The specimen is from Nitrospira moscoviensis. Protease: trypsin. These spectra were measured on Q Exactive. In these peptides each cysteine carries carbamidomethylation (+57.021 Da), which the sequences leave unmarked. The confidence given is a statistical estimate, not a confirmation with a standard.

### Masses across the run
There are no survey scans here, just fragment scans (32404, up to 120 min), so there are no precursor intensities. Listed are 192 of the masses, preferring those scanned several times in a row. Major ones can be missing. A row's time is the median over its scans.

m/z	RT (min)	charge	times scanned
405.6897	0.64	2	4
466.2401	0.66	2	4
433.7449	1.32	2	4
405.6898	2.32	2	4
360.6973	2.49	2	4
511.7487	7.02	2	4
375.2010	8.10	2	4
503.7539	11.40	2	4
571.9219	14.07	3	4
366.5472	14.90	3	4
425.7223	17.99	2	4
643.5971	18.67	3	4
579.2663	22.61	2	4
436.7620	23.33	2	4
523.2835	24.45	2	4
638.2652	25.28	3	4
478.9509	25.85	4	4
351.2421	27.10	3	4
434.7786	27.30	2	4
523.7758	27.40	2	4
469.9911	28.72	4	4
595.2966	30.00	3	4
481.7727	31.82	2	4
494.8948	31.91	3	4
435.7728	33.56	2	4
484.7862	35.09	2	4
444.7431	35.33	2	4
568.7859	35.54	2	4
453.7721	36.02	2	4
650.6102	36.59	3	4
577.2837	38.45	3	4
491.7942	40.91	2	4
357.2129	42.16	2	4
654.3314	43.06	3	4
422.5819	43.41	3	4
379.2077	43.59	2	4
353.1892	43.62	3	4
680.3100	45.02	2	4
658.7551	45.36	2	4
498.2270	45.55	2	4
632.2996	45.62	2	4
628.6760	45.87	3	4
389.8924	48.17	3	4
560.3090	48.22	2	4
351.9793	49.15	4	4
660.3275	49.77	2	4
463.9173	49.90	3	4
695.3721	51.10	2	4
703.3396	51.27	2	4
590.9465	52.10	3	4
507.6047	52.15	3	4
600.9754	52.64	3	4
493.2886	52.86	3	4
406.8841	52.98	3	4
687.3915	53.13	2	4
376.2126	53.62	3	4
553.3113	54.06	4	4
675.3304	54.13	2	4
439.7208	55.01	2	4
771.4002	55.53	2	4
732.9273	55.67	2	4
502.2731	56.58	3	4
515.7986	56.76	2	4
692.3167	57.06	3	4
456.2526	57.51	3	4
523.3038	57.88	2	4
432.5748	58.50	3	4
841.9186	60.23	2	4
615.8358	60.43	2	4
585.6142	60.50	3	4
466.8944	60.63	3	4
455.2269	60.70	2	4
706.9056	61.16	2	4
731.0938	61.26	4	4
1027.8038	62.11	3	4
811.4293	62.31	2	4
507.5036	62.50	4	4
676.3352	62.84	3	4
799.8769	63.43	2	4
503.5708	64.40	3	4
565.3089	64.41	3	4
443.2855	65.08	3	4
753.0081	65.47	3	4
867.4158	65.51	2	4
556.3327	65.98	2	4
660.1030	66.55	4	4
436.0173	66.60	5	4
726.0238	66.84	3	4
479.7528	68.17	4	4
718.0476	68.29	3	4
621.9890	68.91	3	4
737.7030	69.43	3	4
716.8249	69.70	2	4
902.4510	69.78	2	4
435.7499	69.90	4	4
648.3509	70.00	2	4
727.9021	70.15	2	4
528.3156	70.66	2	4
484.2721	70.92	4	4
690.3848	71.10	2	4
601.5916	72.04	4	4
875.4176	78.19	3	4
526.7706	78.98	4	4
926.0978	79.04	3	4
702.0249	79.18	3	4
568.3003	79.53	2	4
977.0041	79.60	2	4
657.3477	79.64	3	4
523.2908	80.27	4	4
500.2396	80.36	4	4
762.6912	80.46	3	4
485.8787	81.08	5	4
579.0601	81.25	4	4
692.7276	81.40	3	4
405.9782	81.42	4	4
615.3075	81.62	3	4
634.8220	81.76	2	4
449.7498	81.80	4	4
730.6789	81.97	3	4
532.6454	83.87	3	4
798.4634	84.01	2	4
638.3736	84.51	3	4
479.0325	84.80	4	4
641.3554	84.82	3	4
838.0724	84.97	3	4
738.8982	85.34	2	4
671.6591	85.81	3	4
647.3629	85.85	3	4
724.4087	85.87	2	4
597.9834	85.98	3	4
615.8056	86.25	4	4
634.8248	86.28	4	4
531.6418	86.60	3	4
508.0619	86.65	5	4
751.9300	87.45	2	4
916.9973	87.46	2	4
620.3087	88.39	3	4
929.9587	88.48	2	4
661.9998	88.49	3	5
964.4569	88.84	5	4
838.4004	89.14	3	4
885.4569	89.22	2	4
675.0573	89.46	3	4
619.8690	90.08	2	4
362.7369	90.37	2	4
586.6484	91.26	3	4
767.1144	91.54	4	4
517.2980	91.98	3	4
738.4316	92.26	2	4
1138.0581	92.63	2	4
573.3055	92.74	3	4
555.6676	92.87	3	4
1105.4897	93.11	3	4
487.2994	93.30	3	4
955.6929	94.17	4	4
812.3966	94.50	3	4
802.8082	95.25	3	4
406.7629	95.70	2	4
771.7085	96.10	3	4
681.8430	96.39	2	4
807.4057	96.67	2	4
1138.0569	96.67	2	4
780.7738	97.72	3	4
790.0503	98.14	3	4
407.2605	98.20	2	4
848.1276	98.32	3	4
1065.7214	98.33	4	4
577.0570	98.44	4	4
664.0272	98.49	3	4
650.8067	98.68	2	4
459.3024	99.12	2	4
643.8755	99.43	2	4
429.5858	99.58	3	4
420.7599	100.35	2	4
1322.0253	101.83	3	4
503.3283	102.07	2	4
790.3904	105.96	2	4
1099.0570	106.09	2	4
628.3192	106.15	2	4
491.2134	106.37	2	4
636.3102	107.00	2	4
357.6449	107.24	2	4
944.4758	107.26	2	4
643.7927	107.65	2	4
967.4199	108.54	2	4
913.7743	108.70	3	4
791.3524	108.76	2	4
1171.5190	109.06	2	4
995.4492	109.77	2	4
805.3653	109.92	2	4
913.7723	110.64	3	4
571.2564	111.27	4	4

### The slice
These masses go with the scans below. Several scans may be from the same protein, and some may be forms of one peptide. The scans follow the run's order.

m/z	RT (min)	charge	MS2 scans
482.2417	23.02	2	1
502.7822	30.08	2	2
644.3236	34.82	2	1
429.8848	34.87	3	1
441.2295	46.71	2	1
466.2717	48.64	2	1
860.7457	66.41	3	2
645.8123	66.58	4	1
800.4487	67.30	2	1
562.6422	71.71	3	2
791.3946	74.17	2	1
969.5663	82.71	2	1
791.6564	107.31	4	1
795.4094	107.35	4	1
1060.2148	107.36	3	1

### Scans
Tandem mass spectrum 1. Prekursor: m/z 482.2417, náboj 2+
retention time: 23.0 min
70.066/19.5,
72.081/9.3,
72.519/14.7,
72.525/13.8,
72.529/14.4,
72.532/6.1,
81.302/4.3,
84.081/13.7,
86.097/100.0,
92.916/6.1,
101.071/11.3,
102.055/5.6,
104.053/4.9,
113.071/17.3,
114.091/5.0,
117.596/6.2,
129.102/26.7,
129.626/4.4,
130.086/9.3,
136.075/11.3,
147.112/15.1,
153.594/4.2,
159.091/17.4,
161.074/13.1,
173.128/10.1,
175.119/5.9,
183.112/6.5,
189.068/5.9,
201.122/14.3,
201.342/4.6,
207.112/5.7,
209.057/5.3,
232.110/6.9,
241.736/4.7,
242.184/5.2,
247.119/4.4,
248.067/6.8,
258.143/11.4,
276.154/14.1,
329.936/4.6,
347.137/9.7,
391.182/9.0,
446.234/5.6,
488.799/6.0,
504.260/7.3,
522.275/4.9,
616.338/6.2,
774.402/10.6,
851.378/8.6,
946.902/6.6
Ion assignments: 72.081 -> immonium V | 84.081 -> immonium K-NH3 | 86.097 -> immonium L/I | 102.055 -> immonium E | 129.102 -> y(1)-H2O | 130.086 -> y(1)-NH3 | 147.112 -> y(1) | 173.128 -> a(2) | 183.112 -> b(2)-H2O | 201.122 -> b(2) | 258.143 -> y(2)-H2O | 276.154 -> y(2) | 347.137 -> int(SCV) | 391.182 -> y(3) | 504.260 -> y(4)
Shortlist: {"ISCVIDEK": "very high"}
From: Aspartokinase (lysC, A0A0K2GIY5)

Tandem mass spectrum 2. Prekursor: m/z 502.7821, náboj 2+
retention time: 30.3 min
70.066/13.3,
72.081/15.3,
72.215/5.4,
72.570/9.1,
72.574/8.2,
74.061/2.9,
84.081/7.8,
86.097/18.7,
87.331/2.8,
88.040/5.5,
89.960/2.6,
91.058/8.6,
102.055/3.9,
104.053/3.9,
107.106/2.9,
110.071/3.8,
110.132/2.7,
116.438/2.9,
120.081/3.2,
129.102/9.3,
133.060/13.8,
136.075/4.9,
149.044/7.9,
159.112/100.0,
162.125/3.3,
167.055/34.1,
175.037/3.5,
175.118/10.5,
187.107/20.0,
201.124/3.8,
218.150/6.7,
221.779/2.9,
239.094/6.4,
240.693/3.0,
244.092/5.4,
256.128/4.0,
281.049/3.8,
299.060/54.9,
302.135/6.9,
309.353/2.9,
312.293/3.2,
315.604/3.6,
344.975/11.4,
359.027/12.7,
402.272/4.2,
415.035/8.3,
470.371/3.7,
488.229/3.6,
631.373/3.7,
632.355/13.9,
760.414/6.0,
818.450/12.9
Ion assignments: 72.081 -> immonium V | 74.061 -> immonium T | 84.081 -> immonium K-NH3 | 86.097 -> immonium L/I | 102.055 -> immonium E | 129.102 -> y(1)-H2O | 159.112 -> a(2) | 187.107 -> b(2) | 201.124 -> y(2)-NH3 | 218.150 -> y(2) | 256.128 -> b(3)-H2O | 302.135 -> int(TEA) | 402.272 -> y(4) | 632.355 -> y(6) | 818.450 -> y(8)
Shortlist: {"SVSVTEAIAK": "high"}
From: Aspartokinase (lysC, A0A0K2GIY5)

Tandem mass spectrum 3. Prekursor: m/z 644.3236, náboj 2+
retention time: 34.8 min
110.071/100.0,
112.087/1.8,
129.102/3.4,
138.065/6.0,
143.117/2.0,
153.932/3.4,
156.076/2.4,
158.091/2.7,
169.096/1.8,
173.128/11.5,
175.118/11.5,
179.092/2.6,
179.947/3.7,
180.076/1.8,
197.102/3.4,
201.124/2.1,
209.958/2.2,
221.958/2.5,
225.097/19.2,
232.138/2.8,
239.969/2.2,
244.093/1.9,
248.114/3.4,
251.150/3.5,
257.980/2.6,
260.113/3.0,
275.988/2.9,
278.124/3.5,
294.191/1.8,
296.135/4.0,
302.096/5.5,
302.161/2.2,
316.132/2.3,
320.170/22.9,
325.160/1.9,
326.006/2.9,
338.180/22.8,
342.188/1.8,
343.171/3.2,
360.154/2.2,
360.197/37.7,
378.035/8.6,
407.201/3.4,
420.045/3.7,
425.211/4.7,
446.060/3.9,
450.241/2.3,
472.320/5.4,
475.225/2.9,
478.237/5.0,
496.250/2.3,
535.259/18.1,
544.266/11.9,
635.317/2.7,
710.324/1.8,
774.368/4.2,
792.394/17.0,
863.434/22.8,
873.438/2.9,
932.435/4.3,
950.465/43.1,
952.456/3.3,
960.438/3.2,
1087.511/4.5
Ion assignments: 110.071 -> immonium H | 112.087 -> immonium R-NH3 | 158.091 -> y(1)-NH3 | 173.128 -> a(2) | 175.118 -> y(1) | 197.102 -> int(HS-CO) | 201.124 -> b(2) | 225.097 -> int(HS) | 232.138 -> y(2) | 244.093 -> int(DQ) | 251.150 -> int(LH) | 278.124 -> int(HSA-H2O) | 296.135 -> int(HSA) | 320.170 -> b(3)-H2O | 338.180 -> b(3) | 342.188 -> y(3)-H2O | 343.171 -> y(3)-NH3 | 360.197 -> y(3) | 407.201 -> b(4)-H2O | 425.211 -> b(4) | 475.225 -> y(4) | 478.237 -> b(5)-H2O | 496.250 -> b(5) | 535.259 -> y(10)-H2O²⁺ | 544.266 -> y(10)²⁺ | 635.317 -> prec-H2O²⁺ | 792.394 -> y(7) | 863.434 -> y(8) | 950.465 -> y(9)
Shortlist: {"SLHSAFGLDQGR": "very high"}
From: Aspartokinase (lysC, A0A0K2GIY5)

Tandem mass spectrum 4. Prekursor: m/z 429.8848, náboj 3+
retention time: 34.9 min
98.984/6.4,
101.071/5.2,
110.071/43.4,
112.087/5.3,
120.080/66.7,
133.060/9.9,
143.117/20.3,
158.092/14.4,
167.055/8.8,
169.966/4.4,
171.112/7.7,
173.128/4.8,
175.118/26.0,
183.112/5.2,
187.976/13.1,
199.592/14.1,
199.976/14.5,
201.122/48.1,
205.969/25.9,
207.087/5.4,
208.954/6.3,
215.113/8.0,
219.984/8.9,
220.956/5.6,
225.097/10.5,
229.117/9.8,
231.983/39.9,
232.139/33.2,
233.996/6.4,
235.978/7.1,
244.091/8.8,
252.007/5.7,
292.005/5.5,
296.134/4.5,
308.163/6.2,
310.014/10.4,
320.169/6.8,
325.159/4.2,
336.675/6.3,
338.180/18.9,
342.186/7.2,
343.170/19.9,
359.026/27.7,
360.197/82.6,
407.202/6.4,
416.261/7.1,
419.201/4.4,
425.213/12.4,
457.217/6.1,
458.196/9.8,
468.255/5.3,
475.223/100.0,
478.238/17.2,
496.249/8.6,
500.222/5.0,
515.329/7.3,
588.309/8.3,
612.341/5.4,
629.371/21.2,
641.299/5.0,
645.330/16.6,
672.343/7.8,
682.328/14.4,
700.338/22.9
The same neutral mass as scan 3, in a different charge state and at about the same time. Shared peaks include that scan's b(2), b(3), b(4), b(5), y(1), y(2), y(3) and y(4).
Ion assignments: 101.071 -> immonium Q | 110.071 -> immonium H | 112.087 -> immonium R-NH3 | 120.080 -> immonium F | 143.117 -> int(GL-CO) | 158.092 -> y(1)-NH3 | 171.112 -> int(GL) | 173.128 -> a(2) | 175.118 -> y(1) | 183.112 -> b(2)-H2O | 201.122 -> b(2) | 207.087 -> int(HS-H2O) | 215.113 -> y(2)-NH3 | 225.097 -> int(HS) | 229.117 -> int(LD) | 232.139 -> y(2) | 244.091 -> int(DQ) | 296.134 -> int(HSA) | 320.169 -> b(3)-H2O | 338.180 -> b(3) | 342.186 -> y(3)-H2O | 343.170 -> y(3)-NH3 | 360.197 -> y(3) | 407.202 -> b(4)-H2O | 425.213 -> b(4) | 457.217 -> y(4)-H2O | 458.196 -> y(4)-NH3 | 468.255 -> a(5) | 475.223 -> y(4) | 478.238 -> b(5)-H2O | 496.249 -> b(5) | 588.309 -> y(5) | 645.330 -> y(6) | 672.343 -> a(7) | 682.328 -> b(7)-H2O | 700.338 -> b(7)
Shortlist: {"SLHSAFGLDQGR": "very high"}
From: Aspartokinase (lysC, A0A0K2GIY5)

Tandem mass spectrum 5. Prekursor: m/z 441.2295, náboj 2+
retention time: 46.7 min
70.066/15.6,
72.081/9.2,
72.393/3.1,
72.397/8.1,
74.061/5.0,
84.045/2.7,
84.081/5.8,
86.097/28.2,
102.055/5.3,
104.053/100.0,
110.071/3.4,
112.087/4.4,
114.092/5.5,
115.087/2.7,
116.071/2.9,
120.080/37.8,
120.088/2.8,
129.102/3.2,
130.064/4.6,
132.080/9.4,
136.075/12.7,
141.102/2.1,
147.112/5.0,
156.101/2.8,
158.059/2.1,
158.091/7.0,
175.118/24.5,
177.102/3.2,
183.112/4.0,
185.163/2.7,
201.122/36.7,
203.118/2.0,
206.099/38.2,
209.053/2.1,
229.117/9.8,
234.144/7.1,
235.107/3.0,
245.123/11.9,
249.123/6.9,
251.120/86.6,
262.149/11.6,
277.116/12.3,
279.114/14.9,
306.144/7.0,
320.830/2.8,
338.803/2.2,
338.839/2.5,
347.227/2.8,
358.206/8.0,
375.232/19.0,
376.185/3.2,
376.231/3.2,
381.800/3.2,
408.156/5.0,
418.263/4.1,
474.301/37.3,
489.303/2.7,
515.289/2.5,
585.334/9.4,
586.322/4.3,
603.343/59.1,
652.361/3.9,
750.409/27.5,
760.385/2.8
Ion assignments: 72.081 -> immonium V | 84.045 -> immonium E-H2O | 86.097 -> immonium L/I | 102.055 -> immonium E | 104.053 -> immonium M | 112.087 -> immonium R-NH3 | 120.080 -> immonium F | 158.091 -> y(1)-NH3 | 175.118 -> y(1) | 183.112 -> int(LS-H2O) | 201.122 -> int(LS) | 245.123 -> y(2)-NH3 | 249.123 -> int(FE-CO) | 251.120 -> a(2) | 262.149 -> y(2) | 277.116 -> int(FE) | 279.114 -> b(2) | 358.206 -> y(3)-NH3 | 375.232 -> y(3) | 376.185 -> int(FEV) | 408.156 -> b(3) | 474.301 -> y(4) | 585.334 -> y(5)-H2O | 603.343 -> y(5) | 750.409 -> y(6)
Shortlist: {"MFEVLSR": "very high"}
From: Aspartokinase (lysC, A0A0K2GIY5)
Probable co-eluting peptide: DLYAALSK, charge 2, m/z 440.74; its peaks: 147.112 -> y(1) | 229.117 -> b(2) | 234.144 -> y(2) | 347.227 -> y(3) | 418.263 -> y(4) | 489.303 -> y(5) | 652.361 -> y(6)

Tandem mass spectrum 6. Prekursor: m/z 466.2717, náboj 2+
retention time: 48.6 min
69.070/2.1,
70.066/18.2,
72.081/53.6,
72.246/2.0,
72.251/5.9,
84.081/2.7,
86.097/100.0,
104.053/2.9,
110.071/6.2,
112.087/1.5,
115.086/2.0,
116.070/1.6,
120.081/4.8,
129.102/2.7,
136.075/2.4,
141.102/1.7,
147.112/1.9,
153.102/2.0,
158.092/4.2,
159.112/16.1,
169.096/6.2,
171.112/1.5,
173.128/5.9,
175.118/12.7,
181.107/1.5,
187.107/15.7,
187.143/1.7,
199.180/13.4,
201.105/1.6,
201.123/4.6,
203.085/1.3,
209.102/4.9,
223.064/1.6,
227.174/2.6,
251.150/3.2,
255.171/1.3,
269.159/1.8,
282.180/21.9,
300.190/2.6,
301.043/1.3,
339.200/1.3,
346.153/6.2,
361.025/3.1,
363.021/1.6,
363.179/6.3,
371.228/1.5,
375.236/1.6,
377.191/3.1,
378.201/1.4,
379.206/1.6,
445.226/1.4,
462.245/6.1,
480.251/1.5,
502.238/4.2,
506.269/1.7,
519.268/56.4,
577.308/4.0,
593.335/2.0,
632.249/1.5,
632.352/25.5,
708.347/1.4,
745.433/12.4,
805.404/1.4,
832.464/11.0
Ion assignments: 72.081 -> immonium V | 86.097 -> immonium L/I | 104.053 -> immonium M | 112.087 -> immonium R-NH3 | 158.092 -> y(1)-NH3 | 159.112 -> a(2) | 169.096 -> b(2)-H2O | 171.112 -> int(IG) | 173.128 -> int(SL-CO) | 175.118 -> y(1) | 187.107 -> b(2) | 199.180 -> int(LI-CO) | 201.123 -> int(SL) | 227.174 -> int(LI) | 282.180 -> b(3)-H2O | 300.190 -> b(3) | 346.153 -> y(3)-NH3 | 363.179 -> y(3) | 371.228 -> int(SLIG) | 445.226 -> y(4)-NH3 | 462.245 -> y(4) | 502.238 -> y(5)-NH3 | 519.268 -> y(5) | 632.352 -> y(6) | 745.433 -> y(7) | 832.464 -> y(8)
Shortlist: {"VSLIGVGMR": "very high"}
From: Aspartokinase (lysC, A0A0K2GIY5)

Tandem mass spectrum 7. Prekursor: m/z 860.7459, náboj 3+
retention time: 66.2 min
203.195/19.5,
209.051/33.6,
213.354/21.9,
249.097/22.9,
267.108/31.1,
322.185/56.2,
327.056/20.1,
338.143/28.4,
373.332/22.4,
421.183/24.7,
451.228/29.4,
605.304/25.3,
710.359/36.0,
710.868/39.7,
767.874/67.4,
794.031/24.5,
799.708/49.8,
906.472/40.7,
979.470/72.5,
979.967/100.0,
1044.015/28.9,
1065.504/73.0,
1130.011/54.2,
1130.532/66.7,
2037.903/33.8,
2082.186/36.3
Ion assignments: 249.097 -> int(HE-H2O) | 267.108 -> int(HE) | 322.185 -> b(3) | 338.143 -> int(AHE) | 451.228 -> b(4) | 605.304 -> b(6)-H2O | 710.359 -> y(12)²⁺ | 710.868 -> y(12)²⁺ isotope | 767.874 -> y(13)²⁺ | 906.472 -> y(8) | 979.470 -> y(17)²⁺ | 979.967 -> y(17)²⁺ isotope | 1065.504 -> y(19)²⁺ | 1130.011 -> y(20)²⁺ | 1130.532 -> b(21)-NH3²⁺
Shortlist: {"LAHEATPNPDDRELDMLLSTGER": "high"}
From: Aspartokinase (lysC, A0A0K2GIY5)

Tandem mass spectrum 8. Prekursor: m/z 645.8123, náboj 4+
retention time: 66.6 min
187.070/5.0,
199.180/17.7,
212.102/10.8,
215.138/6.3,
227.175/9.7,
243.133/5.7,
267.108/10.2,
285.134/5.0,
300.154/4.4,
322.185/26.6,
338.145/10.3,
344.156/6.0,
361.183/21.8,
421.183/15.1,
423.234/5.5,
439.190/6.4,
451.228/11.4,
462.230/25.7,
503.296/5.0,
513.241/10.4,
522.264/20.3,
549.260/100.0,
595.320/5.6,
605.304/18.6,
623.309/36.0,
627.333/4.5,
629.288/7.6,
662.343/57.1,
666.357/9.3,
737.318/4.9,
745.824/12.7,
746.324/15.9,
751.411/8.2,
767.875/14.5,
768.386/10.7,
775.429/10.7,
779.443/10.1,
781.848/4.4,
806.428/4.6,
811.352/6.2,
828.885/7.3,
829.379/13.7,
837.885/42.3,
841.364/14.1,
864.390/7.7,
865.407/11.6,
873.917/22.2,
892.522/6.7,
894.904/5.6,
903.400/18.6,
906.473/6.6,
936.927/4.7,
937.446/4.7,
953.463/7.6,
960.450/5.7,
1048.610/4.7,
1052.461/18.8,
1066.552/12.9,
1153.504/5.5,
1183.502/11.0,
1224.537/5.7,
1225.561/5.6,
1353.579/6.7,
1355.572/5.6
The same neutral mass as scan 7, in a different charge state and at about the same time. Shared peaks include scan 7's b(3), b(4), y(8) and y(13)²⁺.
Ion assignments: 187.070 -> int(GE) | 199.180 -> int(LL-CO) | 212.102 -> int(PN) | 215.138 -> int(EL-CO) | 227.175 -> int(LL) | 243.133 -> int(EL) | 267.108 -> int(HE) | 322.185 -> b(3) | 338.145 -> int(AHE) | 344.156 -> y(3)-NH3 | 361.183 -> y(3) | 423.234 -> a(4) | 439.190 -> int(HEAT) | 451.228 -> b(4) | 462.230 -> y(4) | 522.264 -> b(5) | 549.260 -> y(5) | 595.320 -> a(6) | 605.304 -> b(6)-H2O | 623.309 -> b(6) | 662.343 -> y(6) | 767.875 -> y(13)²⁺ | 775.429 -> y(7) | 828.885 -> b(15)-H2O²⁺ | 829.379 -> b(15)-NH3²⁺ | 837.885 -> b(15)²⁺ | 865.407 -> y(15)-NH3²⁺ | 873.917 -> y(15)²⁺ | 903.400 -> b(16)²⁺ | 906.473 -> y(8) | 1225.561 -> y(22)-NH3²⁺
Shortlist: {"LAHEATPNPDDRELDMLLSTGER": "very high"}
From: Aspartokinase (lysC, A0A0K2GIY5)

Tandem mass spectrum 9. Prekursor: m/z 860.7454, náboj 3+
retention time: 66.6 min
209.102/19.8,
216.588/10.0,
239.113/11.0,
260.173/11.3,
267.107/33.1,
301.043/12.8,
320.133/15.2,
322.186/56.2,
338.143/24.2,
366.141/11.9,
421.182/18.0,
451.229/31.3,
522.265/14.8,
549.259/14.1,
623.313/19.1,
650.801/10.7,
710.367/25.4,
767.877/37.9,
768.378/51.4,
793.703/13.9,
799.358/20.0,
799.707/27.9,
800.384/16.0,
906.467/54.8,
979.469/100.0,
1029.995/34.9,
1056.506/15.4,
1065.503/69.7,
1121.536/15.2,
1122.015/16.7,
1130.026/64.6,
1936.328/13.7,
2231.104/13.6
The same precursor as scan 7 and at about the same time. Recurring here: scan 7's b(3), b(4), y(8), y(12)²⁺, y(13)²⁺, y(17)²⁺, y(19)²⁺ and y(20)²⁺.
Ion assignments: 209.102 -> int(AH) | 239.113 -> int(HE-CO) | 267.107 -> int(HE) | 320.133 -> int(AHE-H2O) | 322.186 -> b(3) | 338.143 -> int(AHE) | 451.229 -> b(4) | 522.265 -> b(5) | 549.259 -> y(5) | 623.313 -> b(6) | 650.801 -> b(12)-NH3²⁺ | 710.367 -> y(12)²⁺ | 767.877 -> y(13)²⁺ | 768.378 -> y(13)²⁺ isotope | 906.467 -> y(8) | 979.469 -> y(17)²⁺ | 1029.995 -> y(18)²⁺ | 1056.506 -> y(19)-H2O²⁺ | 1065.503 -> y(19)²⁺ | 1130.026 -> y(20)²⁺
Shortlist: {"LAHEATPNPDDRELDMLLSTGER": "high"}
From: Aspartokinase (lysC, A0A0K2GIY5)

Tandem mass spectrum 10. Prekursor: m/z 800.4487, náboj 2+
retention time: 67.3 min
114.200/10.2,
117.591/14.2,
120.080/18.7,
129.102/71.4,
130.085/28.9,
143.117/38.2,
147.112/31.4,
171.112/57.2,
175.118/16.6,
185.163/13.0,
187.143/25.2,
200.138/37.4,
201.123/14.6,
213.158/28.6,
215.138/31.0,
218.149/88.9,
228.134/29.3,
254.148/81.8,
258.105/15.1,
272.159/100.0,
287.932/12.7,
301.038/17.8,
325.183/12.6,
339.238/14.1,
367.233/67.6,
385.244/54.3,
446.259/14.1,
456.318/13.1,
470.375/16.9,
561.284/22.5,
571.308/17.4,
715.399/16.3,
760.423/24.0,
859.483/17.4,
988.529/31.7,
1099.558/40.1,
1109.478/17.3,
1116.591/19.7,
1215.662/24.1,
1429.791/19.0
Ion assignments: 129.102 -> y(1)-H2O | 130.085 -> y(1)-NH3 | 143.117 -> a(2) | 147.112 -> y(1) | 171.112 -> b(2) | 185.163 -> int(LV-CO) | 187.143 -> int(TL-CO) | 200.138 -> y(2)-H2O | 201.123 -> y(2)-NH3 | 213.158 -> int(LV) | 215.138 -> int(TL) | 218.149 -> y(2) | 228.134 -> int(VQ) | 254.148 -> b(3)-H2O | 272.159 -> b(3) | 367.233 -> b(4)-H2O | 385.244 -> b(4) | 446.259 -> y(4) | 561.284 -> y(5) | 715.399 -> y(13)²⁺ | 760.423 -> y(7) | 859.483 -> y(8) | 988.529 -> y(9) | 1099.558 -> y(10)-NH3 | 1116.591 -> y(10) | 1215.662 -> y(11) | 1429.791 -> y(13)
Shortlist: {"AVTLVQEVAKDIDAK": "very high"}
From: Aspartokinase (lysC, A0A0K2GIY5)

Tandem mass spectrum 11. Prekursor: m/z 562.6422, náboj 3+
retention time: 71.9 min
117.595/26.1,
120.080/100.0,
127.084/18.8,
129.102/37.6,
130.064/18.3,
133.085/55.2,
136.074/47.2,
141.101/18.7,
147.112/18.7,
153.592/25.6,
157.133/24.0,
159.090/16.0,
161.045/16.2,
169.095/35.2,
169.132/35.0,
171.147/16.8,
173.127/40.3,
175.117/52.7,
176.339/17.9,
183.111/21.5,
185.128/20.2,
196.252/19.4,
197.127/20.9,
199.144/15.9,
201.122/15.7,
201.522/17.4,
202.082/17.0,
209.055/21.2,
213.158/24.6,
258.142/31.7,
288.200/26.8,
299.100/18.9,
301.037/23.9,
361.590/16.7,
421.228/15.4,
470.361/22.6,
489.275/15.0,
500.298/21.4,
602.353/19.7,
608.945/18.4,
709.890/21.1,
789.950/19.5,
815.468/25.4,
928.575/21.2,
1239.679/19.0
Ion assignments: 175.117 -> y(1) | 202.082 -> b(3) | 299.100 -> b(4)-H2O | 489.275 -> y(4) | 500.298 -> y(10)²⁺ | 602.353 -> y(5) | 815.468 -> y(8) | 1239.679 -> y(13)-NH3
Shortlist: {"GGSDLSAVALAAALKADR": "high"}
From: Aspartokinase (lysC, A0A0K2GIY5)

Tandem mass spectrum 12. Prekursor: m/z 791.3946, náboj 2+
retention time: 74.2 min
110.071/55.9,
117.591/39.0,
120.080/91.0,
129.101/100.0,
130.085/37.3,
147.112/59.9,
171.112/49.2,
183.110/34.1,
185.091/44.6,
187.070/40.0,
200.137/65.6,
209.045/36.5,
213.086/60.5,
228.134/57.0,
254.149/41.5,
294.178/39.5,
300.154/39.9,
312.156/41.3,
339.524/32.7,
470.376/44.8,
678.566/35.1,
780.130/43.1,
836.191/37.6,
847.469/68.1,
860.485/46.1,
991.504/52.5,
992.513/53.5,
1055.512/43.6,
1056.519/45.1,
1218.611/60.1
Ion assignments: 129.101 -> y(1)-H2O | 130.085 -> y(1)-NH3 | 147.112 -> y(1) | 187.070 -> b(2) | 300.154 -> b(3) | 1055.512 -> y(9) | 1056.519 -> y(9) isotope
Shortlist: {"EGINIM[+15.9949]MISTSEIK": "low", "EGINIMM[+15.9949]ISTSEIK": "very low"}
From: Aspartokinase (lysC, A0A0K2GIY5)

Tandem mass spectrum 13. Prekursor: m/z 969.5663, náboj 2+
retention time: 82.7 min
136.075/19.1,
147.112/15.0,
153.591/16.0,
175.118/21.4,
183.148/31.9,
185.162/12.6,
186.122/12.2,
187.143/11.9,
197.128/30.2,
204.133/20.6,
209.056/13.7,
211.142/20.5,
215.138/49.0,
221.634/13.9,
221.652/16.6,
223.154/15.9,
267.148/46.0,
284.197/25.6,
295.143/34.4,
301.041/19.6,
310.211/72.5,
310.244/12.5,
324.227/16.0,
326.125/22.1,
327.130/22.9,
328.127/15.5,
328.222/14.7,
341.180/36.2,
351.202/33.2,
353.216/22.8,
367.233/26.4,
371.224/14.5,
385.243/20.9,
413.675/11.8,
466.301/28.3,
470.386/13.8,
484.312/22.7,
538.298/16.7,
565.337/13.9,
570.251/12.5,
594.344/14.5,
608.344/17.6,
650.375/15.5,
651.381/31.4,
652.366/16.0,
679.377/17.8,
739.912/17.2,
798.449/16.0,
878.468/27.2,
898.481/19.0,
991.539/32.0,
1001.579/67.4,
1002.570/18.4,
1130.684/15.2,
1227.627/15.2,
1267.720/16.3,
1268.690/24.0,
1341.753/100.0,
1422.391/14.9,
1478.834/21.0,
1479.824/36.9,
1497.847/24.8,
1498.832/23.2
Ion assignments: 147.112 -> y(1) | 186.122 -> y(2)-H2O | 187.143 -> a(2) | 197.128 -> b(2)-H2O | 204.133 -> y(2) | 215.138 -> b(2) | 284.197 -> int(IIG) | 310.211 -> b(3)-H2O | 328.222 -> b(3) | 341.180 -> int(PDK) | 351.202 -> y(3) | 367.233 -> int(IGVP) | 385.243 -> int(TIIG) | 538.298 -> int(PGIAAQ) | 565.337 -> y(11)²⁺ | 594.344 -> b(12)-NH3²⁺ | 608.344 -> int(PDKPGI) | 1001.579 -> y(10) | 1341.753 -> y(13) | 1479.824 -> y(15)-H2O | 1497.847 -> y(15)
Shortlist: {"ITIIGVPDKPGIAAQIFGK": "high"}
From: Aspartokinase (lysC, A0A0K2GIY5)

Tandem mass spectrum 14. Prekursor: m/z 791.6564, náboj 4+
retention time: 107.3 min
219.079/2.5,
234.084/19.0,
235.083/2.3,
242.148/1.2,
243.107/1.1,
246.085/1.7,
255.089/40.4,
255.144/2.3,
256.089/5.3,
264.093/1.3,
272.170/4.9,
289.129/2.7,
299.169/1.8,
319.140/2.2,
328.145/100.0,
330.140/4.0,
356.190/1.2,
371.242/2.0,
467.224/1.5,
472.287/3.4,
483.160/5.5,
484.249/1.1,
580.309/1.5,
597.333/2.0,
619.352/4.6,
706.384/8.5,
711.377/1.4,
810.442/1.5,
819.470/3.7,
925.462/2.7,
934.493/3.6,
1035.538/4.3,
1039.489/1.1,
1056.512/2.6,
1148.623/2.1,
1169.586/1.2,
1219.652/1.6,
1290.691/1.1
Ion assignments: 255.144 -> y(2)-NH3 | 272.170 -> y(2) | 299.169 -> b(3) | 356.190 -> int(IQN) | 371.242 -> y(3) | 467.224 -> b(5)-NH3 | 472.287 -> y(4) | 484.249 -> b(5) | 580.309 -> b(6)-NH3 | 597.333 -> b(6) | 619.352 -> y(5) | 706.384 -> y(6) | 711.377 -> b(7) | 810.442 -> b(8) | 819.470 -> y(7) | 925.462 -> b(9) | 934.493 -> y(8) | 1035.538 -> y(9) | 1039.489 -> b(10)-NH3 | 1056.512 -> b(10) | 1148.623 -> y(10) | 1169.586 -> b(11) | 1219.652 -> y(11) | 1290.691 -> y(12)
Shortlist: {"VAQANINVDMIIQNMSQAALTDLSFTVPR at M+3": "high", "VAQANINVDMIIQN[+0.9840]MSQAALTDLSFTVPR at M+2": "very low"}
From: Aspartokinase (lysC, A0A0K2GIY5)

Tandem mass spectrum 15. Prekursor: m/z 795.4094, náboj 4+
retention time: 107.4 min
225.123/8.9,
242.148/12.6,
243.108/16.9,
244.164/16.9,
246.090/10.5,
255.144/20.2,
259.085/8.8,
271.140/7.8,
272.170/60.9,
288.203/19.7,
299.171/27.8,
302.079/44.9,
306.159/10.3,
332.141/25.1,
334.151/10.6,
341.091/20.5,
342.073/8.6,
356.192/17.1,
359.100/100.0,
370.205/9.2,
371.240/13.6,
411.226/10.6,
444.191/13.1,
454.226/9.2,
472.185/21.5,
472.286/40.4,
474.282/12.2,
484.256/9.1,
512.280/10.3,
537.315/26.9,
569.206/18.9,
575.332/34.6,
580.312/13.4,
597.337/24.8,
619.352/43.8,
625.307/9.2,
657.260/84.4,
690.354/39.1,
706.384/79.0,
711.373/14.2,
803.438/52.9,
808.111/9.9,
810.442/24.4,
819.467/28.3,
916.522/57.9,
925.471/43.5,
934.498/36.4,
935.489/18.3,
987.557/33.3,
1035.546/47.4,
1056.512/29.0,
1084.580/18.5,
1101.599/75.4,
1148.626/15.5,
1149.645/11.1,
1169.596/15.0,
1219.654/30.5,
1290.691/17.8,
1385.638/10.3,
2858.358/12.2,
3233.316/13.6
Ion assignments: 242.148 -> int(IQ) | 243.108 -> int(QN) | 255.144 -> y(2)-NH3 | 271.140 -> int(AQA) | 272.170 -> y(2) | 299.171 -> b(3) | 356.192 -> int(IQN) | 370.205 -> b(4) | 371.240 -> y(3) | 472.286 -> y(4) | 484.256 -> b(5) | 580.312 -> b(6)-NH3 | 597.337 -> b(6) | 619.352 -> y(5) | 706.384 -> y(6) | 711.373 -> b(7) | 810.442 -> b(8) | 819.467 -> y(7) | 925.471 -> b(9) | 934.498 -> y(8) | 1035.546 -> y(9) | 1056.512 -> b(10) | 1148.626 -> y(10) | 1169.596 -> b(11) | 1219.654 -> y(11) | 1290.691 -> y(12)
Shortlist: {"VAQANINVDMIIQNM[+15.9949]SQAALTDLSFTVPR at M+2": "high"}
From: Aspartokinase (lysC, A0A0K2GIY5)

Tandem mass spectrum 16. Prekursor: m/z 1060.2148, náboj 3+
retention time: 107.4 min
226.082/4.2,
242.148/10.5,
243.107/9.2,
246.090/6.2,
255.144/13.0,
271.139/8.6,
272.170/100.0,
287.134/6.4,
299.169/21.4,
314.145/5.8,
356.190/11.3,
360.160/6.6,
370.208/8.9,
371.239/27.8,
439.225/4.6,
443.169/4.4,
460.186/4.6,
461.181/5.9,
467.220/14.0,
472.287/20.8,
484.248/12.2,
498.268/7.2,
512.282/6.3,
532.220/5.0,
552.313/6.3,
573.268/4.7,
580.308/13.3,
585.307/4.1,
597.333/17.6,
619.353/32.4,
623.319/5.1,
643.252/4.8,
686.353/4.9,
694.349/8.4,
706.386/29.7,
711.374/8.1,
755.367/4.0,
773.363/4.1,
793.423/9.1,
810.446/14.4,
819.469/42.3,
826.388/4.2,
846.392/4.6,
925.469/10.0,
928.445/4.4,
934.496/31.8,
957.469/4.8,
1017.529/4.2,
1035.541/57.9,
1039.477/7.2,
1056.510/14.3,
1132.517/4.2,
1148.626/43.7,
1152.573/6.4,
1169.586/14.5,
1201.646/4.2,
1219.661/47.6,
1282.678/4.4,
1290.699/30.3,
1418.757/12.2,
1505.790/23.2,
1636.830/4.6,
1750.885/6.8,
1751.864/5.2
Ion assignments: 242.148 -> int(IQ) | 243.107 -> int(QN) | 255.144 -> y(2)-NH3 | 271.139 -> int(AQA) | 272.170 -> y(2) | 287.134 -> int(SQA) | 299.169 -> b(3) | 314.145 -> int(QAN) | 356.190 -> int(IQN) | 360.160 -> int(DMI) | 370.208 -> b(4) | 371.239 -> y(3) | 460.186 -> int(NVDM) | 467.220 -> b(5)-NH3 | 472.287 -> y(4) | 484.248 -> b(5) | 580.308 -> b(6)-NH3 | 597.333 -> b(6) | 619.353 -> y(5) | 694.349 -> b(7)-NH3 | 706.386 -> y(6) | 711.374 -> b(7) | 793.423 -> b(8)-NH3 | 810.446 -> b(8) | 819.469 -> y(7) | 925.469 -> b(9) | 934.496 -> y(8) | 1017.529 -> y(9)-H2O | 1035.541 -> y(9) | 1039.477 -> b(10)-NH3 | 1056.510 -> b(10) | 1148.626 -> y(10) | 1152.573 -> b(11)-NH3 | 1169.586 -> b(11) | 1201.646 -> y(11)-H2O | 1219.661 -> y(11) | 1282.678 -> b(12) | 1290.699 -> y(12) | 1418.757 -> y(13) | 1505.790 -> y(14)
Shortlist: {"VAQANINVDMIIQNM[+15.9949]SQAALTDLSFTVPR at M+2": "high"}
From: Aspartokinase (lysC, A0A0K2GIY5)

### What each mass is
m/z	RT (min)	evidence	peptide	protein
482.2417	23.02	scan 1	ISCVIDEK	lysC
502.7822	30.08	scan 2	SVSVTEAIAK	lysC
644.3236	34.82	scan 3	SLHSAFGLDQGR	lysC
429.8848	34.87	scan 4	SLHSAFGLDQGR	lysC
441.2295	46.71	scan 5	MFEVLSR	lysC
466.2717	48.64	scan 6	VSLIGVGMR	lysC
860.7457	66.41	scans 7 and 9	LAHEATPNPDDRELDMLLSTGER	lysC
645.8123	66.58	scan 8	LAHEATPNPDDRELDMLLSTGER	lysC
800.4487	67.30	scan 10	AVTLVQEVAKDIDAK	lysC
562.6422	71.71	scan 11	GGSDLSAVALAAALKADR	lysC
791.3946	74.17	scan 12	EGINIM[+15.9949]MISTSEIK (site uncertain)	lysC
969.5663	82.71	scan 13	ITIIGVPDKPGIAAQIFGK	lysC
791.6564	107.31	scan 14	VAQANINVDMIIQNMSQAALTDLSFTVPR at M+3	lysC
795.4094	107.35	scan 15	VAQANINVDMIIQNM[+15.9949]SQAALTDLSFTVPR at M+2	lysC
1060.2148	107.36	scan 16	VAQANINVDMIIQNM[+15.9949]SQAALTDLSFTVPR at M+2	lysC

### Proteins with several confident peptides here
- Scans 1, 2, 3, 4, 5, 6, 7, 8, 9, 10, 11, 12, 13, 14, 15 and 16: 11 peptides of Aspartokinase (lysC, A0A0K2GIY5). These scans cover residues 53-75, 151-168, 264-311, 317-350, 359-387 and 395-406 of its 406 residues.